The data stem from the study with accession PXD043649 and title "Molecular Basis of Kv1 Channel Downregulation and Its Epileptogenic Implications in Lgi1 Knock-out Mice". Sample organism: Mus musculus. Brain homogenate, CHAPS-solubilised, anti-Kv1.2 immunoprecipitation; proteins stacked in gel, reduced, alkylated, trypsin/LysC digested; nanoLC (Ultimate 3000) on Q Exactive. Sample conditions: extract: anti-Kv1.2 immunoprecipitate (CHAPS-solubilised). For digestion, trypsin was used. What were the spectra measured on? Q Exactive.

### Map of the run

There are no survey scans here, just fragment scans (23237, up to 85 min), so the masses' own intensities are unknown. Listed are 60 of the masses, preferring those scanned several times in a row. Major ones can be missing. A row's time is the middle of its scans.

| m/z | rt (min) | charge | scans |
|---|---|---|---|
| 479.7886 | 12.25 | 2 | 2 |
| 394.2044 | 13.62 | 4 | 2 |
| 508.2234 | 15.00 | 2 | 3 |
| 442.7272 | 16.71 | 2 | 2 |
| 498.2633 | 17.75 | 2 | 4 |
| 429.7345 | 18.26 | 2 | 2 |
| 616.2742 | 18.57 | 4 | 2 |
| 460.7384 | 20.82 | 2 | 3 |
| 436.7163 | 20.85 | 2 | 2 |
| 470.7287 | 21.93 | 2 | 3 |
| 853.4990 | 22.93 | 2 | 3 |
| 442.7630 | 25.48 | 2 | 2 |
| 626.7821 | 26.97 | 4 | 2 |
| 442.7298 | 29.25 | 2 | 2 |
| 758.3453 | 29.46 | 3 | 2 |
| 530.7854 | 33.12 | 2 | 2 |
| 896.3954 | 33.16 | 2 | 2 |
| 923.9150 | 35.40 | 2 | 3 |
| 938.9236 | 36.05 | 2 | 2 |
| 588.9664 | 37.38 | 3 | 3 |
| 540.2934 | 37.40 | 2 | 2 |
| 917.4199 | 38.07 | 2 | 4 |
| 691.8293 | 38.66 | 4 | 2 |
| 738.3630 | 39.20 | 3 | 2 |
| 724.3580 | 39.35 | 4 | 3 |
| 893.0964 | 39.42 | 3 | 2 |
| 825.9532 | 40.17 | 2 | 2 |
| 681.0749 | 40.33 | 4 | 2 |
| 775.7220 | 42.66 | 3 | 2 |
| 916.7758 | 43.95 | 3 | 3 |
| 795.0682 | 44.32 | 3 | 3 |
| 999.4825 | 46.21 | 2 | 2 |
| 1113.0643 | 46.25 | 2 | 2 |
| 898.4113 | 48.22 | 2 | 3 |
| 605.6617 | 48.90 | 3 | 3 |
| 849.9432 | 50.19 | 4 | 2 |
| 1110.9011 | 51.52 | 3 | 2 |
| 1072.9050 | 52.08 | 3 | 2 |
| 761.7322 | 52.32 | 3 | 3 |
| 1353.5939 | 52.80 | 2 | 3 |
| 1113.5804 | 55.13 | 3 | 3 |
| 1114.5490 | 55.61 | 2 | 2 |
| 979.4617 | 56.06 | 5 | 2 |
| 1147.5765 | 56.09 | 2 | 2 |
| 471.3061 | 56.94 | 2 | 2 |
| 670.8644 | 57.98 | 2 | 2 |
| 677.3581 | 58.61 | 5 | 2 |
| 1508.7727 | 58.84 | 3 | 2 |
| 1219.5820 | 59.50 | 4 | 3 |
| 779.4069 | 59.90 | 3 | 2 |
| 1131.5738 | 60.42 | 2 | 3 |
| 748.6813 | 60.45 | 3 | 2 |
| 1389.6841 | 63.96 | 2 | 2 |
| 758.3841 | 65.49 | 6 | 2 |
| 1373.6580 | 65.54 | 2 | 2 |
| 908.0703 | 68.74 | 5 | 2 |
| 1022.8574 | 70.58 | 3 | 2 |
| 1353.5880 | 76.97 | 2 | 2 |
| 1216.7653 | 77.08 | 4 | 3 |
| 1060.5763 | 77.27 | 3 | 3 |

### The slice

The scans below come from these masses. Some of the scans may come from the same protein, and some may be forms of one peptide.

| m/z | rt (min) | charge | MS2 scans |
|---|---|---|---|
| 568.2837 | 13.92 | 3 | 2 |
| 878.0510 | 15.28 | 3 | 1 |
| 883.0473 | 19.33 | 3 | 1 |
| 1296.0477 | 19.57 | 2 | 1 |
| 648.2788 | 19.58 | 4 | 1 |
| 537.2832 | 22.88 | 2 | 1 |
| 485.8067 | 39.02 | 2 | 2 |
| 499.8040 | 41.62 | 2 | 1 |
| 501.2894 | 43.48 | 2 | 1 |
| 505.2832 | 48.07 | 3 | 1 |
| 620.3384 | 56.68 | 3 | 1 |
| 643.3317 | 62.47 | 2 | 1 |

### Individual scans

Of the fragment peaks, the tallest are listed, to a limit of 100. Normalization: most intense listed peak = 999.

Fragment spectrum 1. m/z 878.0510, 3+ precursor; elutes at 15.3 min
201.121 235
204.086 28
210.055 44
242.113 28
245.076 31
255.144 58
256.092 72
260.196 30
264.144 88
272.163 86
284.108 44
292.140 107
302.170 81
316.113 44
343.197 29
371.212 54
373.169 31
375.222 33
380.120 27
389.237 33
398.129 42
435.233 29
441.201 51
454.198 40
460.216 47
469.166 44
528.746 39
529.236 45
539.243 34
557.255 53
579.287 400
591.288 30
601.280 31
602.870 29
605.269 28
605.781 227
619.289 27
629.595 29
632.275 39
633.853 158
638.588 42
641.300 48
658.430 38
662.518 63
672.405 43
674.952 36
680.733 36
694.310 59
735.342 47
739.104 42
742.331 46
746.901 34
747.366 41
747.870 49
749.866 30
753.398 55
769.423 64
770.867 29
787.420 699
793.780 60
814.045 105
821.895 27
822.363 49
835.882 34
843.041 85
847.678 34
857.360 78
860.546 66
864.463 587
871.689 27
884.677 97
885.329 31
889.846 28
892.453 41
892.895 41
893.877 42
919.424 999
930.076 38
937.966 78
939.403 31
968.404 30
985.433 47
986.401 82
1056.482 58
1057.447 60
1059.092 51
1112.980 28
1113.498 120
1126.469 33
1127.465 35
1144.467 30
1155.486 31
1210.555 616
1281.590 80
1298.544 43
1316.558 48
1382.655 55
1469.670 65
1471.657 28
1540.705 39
Putative IDs: {"(ac)-TVM(ox)SGENADEASTAPGHPQDGSYPR": "confident, 99%"}
Fragment annotation: 919.424 = y8+, 1210.555 = y11+, 579.287 = y5+, 605.781 = y11++, 1113.498 = y10+, 292.140 = int PGH, 1281.590 = y12+, 857.360 = b17++, 1469.670 = y14+, 694.310 = y6+, 1056.482 = y9+, 255.144 = y2-NH3+, 1382.655 = y13+, 557.255 = y10++, 822.363 = y7+, 641.300 = y12++, 1316.558 = precursor++, 460.216 = y8++, 985.433 = y19++, 735.342 = y14++, 316.113 = int ADE, 892.895 = y17++, 1540.705 = y15+, 632.275 = int PGHPQD, 528.746 = y9++, 245.076 = int DE, 770.867 = y15++, 435.233 = y3+, 1112.980 = y22-H2O++

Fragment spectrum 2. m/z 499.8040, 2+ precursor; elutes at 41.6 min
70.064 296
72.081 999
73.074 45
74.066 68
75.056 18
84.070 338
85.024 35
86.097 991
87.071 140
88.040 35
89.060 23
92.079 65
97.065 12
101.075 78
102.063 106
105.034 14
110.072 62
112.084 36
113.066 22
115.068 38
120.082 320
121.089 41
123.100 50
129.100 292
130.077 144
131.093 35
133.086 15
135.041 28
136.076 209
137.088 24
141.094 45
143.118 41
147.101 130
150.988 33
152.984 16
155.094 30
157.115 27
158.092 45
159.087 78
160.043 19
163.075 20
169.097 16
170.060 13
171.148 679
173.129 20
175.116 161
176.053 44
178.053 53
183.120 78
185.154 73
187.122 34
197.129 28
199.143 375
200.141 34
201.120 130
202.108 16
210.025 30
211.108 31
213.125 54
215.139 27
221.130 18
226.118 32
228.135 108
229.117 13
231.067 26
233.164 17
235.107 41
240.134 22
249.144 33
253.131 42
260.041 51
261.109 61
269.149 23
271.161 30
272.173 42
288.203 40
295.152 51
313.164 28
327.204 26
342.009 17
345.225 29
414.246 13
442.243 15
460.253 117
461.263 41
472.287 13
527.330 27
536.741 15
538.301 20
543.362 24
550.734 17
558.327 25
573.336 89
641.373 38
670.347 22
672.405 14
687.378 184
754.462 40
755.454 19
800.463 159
Putative IDs: {"VVINIS(fo)GLR": "fairly confident, 90%"}
Fragment annotation: 72.081 = immonium V, 86.097 = immonium L/I, 171.148 = a2+, 199.143 = b2+, 687.378 = y6+, 175.116 = y1+, 800.463 = y7+, 460.253 = y4+, 228.135 = int IN, 573.336 = y5+, 158.092 = y1-NH3+, 288.203 = y2+, 200.141 = int IN-CO, 211.108 = int IS(fo)-H2O, 345.225 = y3+, 327.204 = int VIN, 670.347 = y6-NH3+, 442.243 = y4-H2O+, 229.117 = int IS(fo)

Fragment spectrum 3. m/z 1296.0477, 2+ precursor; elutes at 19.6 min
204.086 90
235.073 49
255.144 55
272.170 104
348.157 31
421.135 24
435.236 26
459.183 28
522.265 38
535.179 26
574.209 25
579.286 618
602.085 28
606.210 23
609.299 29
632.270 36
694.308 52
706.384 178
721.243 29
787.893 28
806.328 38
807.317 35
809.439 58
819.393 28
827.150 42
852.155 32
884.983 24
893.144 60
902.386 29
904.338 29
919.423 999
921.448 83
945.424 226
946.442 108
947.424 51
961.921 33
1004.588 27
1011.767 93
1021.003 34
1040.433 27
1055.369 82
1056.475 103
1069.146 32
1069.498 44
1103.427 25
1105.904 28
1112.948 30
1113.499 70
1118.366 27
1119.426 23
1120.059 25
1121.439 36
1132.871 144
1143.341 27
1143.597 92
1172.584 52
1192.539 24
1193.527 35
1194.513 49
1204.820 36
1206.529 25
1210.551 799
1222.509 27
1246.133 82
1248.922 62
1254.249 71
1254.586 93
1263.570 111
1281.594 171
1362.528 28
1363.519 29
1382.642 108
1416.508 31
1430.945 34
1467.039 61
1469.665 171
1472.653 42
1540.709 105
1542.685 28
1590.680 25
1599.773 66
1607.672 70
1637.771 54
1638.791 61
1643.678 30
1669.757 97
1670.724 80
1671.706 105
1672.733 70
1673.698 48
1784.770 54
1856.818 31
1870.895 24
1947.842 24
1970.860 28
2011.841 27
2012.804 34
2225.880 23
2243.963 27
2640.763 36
Putative IDs: {"TVM(ox)SGENADEASTAPGHPQDGSYPR isolated at M+1": "fairly confident, 85%"}
Fragment annotation: 919.423 = y8+, 1210.551 = y11+, 579.286 = y5+, 1281.594 = y12+, 1469.665 = y14+, 1263.570 = y12-H2O+, 1382.642 = y13+, 1540.709 = y15+, 1671.706 = b17+, 272.170 = y2+, 1056.475 = y9+, 1669.757 = y16+, 1113.499 = y10+, 255.144 = y2-NH3+, 1784.770 = y17+, 694.308 = y6+, 235.073 = int M(ox)S, 522.265 = y4+, 806.328 = b8+, 1121.439 = b11+, 1193.527 = y11-NH3+, 348.157 = b3+, 904.338 = b9-NH3+, 1363.519 = b14-NH3+, 902.386 = y8-NH3+, 1362.528 = b14-H2O+, 2011.841 = b20+, 435.236 = y3+, 1103.427 = b11-H2O+, 1192.539 = y11-H2O+, 421.135 = int M(ox)SGE

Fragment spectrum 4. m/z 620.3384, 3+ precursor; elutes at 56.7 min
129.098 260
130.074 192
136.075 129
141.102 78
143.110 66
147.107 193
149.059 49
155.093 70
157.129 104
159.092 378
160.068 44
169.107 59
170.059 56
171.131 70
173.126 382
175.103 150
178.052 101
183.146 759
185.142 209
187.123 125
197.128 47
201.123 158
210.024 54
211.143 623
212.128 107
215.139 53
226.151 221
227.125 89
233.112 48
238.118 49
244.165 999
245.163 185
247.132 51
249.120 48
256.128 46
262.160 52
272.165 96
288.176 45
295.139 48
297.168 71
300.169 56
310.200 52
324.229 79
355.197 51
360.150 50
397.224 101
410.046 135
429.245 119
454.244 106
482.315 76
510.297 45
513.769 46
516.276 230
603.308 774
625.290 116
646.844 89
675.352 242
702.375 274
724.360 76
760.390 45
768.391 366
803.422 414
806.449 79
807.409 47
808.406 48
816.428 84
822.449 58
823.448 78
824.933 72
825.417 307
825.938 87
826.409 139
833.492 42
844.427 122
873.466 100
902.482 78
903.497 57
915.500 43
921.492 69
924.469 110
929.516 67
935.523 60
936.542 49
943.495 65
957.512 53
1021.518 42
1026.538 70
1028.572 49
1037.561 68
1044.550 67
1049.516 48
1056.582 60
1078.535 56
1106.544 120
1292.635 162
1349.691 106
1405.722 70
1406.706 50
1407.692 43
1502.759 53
Putative IDs: no peptide assigned

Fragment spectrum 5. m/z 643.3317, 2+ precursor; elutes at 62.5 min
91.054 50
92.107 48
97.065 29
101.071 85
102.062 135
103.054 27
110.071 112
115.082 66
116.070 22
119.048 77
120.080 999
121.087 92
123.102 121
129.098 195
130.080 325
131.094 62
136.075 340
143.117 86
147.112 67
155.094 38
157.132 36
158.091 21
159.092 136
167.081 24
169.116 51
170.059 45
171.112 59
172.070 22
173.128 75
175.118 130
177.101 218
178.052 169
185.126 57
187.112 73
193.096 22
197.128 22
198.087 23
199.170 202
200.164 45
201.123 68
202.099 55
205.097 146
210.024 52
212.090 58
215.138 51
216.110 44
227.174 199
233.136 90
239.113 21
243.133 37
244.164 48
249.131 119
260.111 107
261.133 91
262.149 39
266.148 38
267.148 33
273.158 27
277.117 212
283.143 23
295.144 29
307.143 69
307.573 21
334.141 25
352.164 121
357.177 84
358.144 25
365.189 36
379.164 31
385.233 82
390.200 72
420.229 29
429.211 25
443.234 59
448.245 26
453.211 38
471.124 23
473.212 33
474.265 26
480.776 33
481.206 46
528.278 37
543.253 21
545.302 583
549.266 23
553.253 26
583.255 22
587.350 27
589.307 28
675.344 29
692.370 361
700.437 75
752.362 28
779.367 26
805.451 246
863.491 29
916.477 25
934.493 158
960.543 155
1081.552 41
Putative IDs: {"GFFELFPSVSR": "confident, 99%"}
Fragment annotation: 120.080 = immonium F, 545.302 = y5+, 692.370 = y6+, 805.451 = y7+, 177.101 = a2+, 934.493 = y8+, 205.097 = b2+, 175.118 = y1+, 352.164 = b3+, 390.200 = int FEL, 481.206 = b4+, 1081.552 = y9+, 262.149 = y2+, 453.211 = a4+, 528.278 = y5-NH3+, 675.344 = y6-NH3+, 273.158 = y5++, 448.245 = y4+, 916.477 = y8-H2O+, 158.091 = y1-NH3+

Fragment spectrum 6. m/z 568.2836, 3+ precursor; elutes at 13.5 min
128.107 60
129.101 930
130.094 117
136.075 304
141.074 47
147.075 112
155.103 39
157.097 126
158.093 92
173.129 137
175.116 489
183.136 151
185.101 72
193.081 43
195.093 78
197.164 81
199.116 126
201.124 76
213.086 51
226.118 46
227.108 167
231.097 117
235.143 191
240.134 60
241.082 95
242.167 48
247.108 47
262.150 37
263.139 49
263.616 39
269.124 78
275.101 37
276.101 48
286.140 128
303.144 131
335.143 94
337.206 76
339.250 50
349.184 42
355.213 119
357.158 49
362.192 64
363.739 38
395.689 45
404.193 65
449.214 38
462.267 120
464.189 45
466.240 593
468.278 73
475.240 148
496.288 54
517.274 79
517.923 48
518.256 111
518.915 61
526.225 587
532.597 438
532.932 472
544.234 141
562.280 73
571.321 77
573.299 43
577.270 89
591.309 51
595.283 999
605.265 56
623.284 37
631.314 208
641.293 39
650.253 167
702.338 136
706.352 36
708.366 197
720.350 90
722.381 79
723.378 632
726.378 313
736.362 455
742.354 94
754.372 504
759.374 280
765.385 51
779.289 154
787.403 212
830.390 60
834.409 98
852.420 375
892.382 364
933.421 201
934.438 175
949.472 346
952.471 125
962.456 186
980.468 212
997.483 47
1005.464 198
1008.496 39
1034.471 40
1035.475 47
Putative IDs: {"EEERPLPEKEYQR": "confident, 99%"}
Fragment annotation: 595.283 = y4+, 723.378 = y5+, 466.240 = y3+, 526.225 = b4-H2O+, 754.372 = b6+, 175.116 = y1+, 736.362 = b6-H2O+, 852.420 = y6+, 949.472 = y7+, 726.378 = a6+, 136.075 = immonium Y, 787.403 = y12++, 980.468 = b8+, 962.456 = b8-H2O+, 475.240 = y7++, 544.234 = b4+, 952.471 = a8+, 231.097 = a2+, 241.082 = b2-H2O+, 158.093 = y1-NH3+, 577.270 = y4-H2O+, 562.280 = precursor-H2O+++, 468.278 = int LPEK, 362.192 = y5++, 496.288 = int ERPL, 263.616 = b4-H2O++, 641.293 = b5+, 449.214 = y3-NH3+, 706.352 = y5-NH3+

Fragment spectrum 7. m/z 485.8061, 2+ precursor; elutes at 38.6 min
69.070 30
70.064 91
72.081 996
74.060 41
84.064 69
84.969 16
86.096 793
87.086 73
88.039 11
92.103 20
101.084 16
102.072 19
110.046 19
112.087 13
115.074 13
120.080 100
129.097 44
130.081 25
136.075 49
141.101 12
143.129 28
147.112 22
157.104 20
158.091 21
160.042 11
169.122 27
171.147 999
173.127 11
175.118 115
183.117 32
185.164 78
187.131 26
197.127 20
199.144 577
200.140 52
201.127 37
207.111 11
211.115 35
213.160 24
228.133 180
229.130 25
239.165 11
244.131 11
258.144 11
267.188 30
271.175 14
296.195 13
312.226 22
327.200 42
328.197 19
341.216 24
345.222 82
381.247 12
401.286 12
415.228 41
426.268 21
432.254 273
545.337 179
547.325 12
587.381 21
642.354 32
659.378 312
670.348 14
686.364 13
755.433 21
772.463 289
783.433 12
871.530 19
Relative to scan 2, this peptide measures about 28.00 Da lighter. Shared peaks include that scan's b2+, y1+ and y3+. Moved by the same mass: scan 2's y4+ to 432.254, y5+ to 545.337, y6+ to 659.378, y7+ to 772.463.
Putative IDs: {"VVINISGLR": "confident, 99%"}
Fragment annotation: 171.147 = a2+, 72.081 = immonium V, 86.096 = immonium L/I, 199.144 = b2+, 659.378 = y6+, 772.463 = y7+, 432.254 = y4+, 228.133 = int IN, 545.337 = y5+, 175.118 = y1+, 345.222 = y3+, 185.164 = int VI-CO, 200.140 = int IN-CO, 327.200 = int VIN, 415.228 = y4-NH3+, 642.354 = y6-NH3+, 213.160 = int VI, 341.216 = int INI, 312.226 = b3+, 426.268 = b4+, 158.091 = y1-NH3+, 755.433 = y7-NH3+, 328.197 = y3-NH3+, 871.530 = y8+, 271.175 = y2-NH3+, 112.087 = immonium R-NH3, 258.144 = int ISG

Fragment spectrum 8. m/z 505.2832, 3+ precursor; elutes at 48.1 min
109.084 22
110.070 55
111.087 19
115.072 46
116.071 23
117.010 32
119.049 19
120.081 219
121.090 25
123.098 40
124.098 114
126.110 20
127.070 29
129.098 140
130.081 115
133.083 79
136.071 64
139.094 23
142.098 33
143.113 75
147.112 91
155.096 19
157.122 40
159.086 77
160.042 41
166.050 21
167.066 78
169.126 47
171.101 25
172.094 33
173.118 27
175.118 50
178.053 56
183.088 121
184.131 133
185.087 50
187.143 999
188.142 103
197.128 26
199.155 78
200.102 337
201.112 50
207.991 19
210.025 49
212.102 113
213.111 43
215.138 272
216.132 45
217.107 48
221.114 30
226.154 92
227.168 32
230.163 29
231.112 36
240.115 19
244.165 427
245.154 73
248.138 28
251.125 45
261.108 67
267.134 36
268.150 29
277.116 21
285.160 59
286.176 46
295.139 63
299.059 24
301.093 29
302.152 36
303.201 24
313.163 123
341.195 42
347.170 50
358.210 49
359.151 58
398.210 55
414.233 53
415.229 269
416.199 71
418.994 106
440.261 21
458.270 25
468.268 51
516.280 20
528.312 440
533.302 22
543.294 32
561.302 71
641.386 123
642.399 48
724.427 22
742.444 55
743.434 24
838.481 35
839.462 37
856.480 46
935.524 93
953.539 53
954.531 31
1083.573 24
Putative IDs: {"TLAQFPNTLLGNPK": "confident, 99%"}
Fragment annotation: 187.143 = a2+, 528.312 = y5+, 244.165 = y2+, 200.102 = int AQ, 215.138 = b2+, 415.229 = y4+, 120.081 = immonium F, 212.102 = int PN, 935.524 = y9-H2O+, 226.154 = y2-H2O+, 147.112 = y1+, 561.302 = b5+, 742.444 = y7+, 953.539 = y9+, 414.233 = b4+, 468.268 = y9-H2O++, 347.170 = int AQF, 358.210 = y3+, 286.176 = b3+, 856.480 = y8+, 839.462 = y8-NH3+, 838.481 = y8-H2O+, 543.294 = b5-H2O+, 197.128 = b2-H2O+, 1083.573 = y10-NH3+, 724.427 = y7-H2O+

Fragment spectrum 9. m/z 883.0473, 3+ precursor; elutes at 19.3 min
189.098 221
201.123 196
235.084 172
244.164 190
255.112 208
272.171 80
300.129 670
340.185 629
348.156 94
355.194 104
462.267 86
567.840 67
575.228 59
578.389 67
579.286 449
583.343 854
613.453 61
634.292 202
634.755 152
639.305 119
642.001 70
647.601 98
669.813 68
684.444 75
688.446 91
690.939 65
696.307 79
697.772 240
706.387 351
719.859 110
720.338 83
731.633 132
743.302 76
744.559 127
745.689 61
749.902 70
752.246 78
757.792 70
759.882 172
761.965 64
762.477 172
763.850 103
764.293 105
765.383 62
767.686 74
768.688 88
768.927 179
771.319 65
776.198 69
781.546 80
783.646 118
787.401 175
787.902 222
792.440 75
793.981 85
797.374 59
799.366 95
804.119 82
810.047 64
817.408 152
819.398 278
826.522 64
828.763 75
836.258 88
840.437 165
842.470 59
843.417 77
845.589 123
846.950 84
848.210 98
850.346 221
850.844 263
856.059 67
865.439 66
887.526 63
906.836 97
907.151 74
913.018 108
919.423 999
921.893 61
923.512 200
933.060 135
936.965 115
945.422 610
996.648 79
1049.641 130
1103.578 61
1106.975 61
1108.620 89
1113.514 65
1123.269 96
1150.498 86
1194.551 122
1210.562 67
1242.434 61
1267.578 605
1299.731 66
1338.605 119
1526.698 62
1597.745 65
Putative IDs: {"TVM(ox)SGENADEASTAPGH(cam)PQDGSYPR": "leaning, 70%"}
Fragment annotation: 919.423 = y8+, 1267.578 = y11+, 579.286 = y5+, 634.292 = y11++, 201.123 = b2+, 1338.605 = y12+, 763.850 = y14++, 799.366 = y15++, 348.156 = b3+, 1150.498 = y22++, 720.338 = y13++, 272.171 = y2+, 669.813 = y12++, 1113.514 = y9+, 1597.745 = y15+, 1526.698 = y14+

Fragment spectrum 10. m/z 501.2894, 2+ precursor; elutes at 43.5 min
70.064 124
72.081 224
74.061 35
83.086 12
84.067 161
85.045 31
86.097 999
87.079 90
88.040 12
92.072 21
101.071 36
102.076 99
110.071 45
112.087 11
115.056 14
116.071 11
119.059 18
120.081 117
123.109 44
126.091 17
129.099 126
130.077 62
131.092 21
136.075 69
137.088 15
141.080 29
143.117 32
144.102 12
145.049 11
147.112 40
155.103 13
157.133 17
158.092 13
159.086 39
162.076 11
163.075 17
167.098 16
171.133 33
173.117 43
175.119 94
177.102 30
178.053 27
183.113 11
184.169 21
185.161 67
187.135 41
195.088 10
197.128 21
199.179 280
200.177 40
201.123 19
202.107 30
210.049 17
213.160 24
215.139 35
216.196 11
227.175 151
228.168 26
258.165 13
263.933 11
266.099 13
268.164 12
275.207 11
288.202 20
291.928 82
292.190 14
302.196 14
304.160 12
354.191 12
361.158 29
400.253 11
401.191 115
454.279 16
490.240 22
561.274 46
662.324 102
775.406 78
Putative IDs: {"LLITAWER": "confident, 99%"}
Fragment annotation: 86.097 = immonium L/I, 199.179 = a2+, 227.175 = b2+, 662.324 = y5+, 175.119 = y1+, 775.406 = y6+, 561.274 = y4+, 74.061 = immonium T, 215.139 = int IT, 490.240 = y3+, 197.128 = int IT-H2O, 158.092 = y1-NH3+, 304.160 = y2+, 112.087 = immonium R-NH3

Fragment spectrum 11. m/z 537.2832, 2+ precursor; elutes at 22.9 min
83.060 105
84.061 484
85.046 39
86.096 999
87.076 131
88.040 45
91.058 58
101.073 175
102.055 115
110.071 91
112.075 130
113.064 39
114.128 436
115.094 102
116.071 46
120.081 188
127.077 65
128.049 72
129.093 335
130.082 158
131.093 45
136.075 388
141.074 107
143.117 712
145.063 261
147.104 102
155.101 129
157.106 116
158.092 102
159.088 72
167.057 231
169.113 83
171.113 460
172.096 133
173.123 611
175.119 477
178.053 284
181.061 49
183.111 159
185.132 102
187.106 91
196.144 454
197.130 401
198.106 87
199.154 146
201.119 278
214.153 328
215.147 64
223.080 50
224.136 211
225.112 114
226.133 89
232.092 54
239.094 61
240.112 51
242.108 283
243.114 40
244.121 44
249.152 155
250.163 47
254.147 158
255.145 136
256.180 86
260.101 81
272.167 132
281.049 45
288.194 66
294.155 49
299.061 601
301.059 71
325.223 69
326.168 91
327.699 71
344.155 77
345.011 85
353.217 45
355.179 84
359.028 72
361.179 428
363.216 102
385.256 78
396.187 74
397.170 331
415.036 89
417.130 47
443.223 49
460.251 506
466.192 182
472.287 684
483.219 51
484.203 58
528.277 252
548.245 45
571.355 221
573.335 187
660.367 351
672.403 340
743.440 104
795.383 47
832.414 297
Putative IDs: {"QLD(cam)SIVGER": "fairly confident, 90%"}
Fragment annotation: 86.096 = immonium L/I, 460.251 = y4+, 175.119 = y1+, 361.179 = y3+, 660.367 = y6+, 397.170 = b3-NH3+, 214.153 = a2+, 832.414 = y7+, 528.277 = precursor-H2O++, 224.136 = b2-H2O+, 573.335 = y5+, 101.073 = a1+, 157.106 = y1-H2O+, 102.055 = immonium E, 158.092 = y1-NH3+, 344.155 = y3-NH3+, 396.187 = b3-H2O+, 484.203 = b4-NH3+, 483.219 = b4-H2O+, 443.223 = y4-NH3+

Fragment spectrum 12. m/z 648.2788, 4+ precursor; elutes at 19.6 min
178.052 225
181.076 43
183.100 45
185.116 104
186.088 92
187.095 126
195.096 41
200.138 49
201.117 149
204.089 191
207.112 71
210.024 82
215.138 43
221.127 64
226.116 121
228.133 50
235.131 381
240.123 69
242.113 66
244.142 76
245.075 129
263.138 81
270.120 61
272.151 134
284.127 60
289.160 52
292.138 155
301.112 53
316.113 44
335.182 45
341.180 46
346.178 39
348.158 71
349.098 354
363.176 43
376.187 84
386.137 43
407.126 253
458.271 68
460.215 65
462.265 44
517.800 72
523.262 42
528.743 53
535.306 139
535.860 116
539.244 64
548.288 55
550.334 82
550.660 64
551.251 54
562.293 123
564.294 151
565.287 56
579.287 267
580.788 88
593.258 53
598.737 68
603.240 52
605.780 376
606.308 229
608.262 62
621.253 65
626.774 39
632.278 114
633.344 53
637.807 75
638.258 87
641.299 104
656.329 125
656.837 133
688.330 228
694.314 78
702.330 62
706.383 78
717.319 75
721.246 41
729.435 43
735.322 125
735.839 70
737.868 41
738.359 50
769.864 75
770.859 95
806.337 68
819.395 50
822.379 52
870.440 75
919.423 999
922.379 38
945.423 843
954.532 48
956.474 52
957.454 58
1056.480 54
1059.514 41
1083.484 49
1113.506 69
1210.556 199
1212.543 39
Compared with scan 1, this peptide measures about 42.05 Da lighter. Shared peaks include scan 1's y8++, y9+, y9++, y10+, y11+, y11++, y12++ and y15++.
Putative IDs: {"TVM(ox)SGENADEASTAPGHPQDGSYPR": "confident, 99%"}
Fragment annotation: 919.423 = y8+, 605.780 = y11++, 579.287 = y5+, 1210.556 = y11+, 292.138 = int PGH, 226.116 = int APG, 632.278 = precursor-CH4SO++++, 641.299 = y12++, 770.859 = y15++, 694.314 = y6+, 348.158 = b3+, 1113.506 = y10+, 806.337 = b8+, 621.253 = b6+, 460.215 = y8++, 1056.480 = y9+, 593.258 = a6+, 301.112 = int GEN, 528.743 = y9++, 603.240 = b6-H2O+, 822.379 = y7+, 316.113 = int ADE, 363.176 = int HPQ

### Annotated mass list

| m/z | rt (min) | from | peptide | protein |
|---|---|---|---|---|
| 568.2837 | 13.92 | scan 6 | EEERPLPEKEYQR | Kcna1 |
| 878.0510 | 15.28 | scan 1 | (ac)-TVM(ox)SGENADEASTAPGHPQDGSYPR | Kcna1 |
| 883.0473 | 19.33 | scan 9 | TVM(ox)SGENADEASTAPGH(cam)PQDGSYPR (uncertain) | Kcna1, if the peptide is right |
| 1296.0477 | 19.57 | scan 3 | TVM(ox)SGENADEASTAPGHPQDGSYPR isolated at M+1 | Kcna1 |
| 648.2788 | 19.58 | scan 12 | TVM(ox)SGENADEASTAPGHPQDGSYPR | Kcna1 |
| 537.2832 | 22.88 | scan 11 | QLD(cam)SIVGER | KRT6A of Homo sapiens (or a close relative), a contaminant |
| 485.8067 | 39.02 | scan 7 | VVINISGLR | Kcna1 (or a close relative) |
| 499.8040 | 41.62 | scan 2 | VVINIS(fo)GLR | Kcna1 (or a close relative) |
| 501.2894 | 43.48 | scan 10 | LLITAWER | Dtx1 |
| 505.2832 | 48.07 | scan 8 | TLAQFPNTLLGNPK | Kcna1 |
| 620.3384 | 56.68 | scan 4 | unassigned | - |
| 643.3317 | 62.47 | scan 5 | GFFELFPSVSR | Dnpep |

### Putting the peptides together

- Scans 1, 2, 3, 6, 7, 8 and 12: 4 peptides of Potassium voltage-gated channel subfamily A member 1 (Kcna1, P16388). These scans cover residues 2-26, 39-47, 54-67 and 139-151 of its 495 residues. 1 of the peptides could also come from a close relative. Scan 9 may belong here too.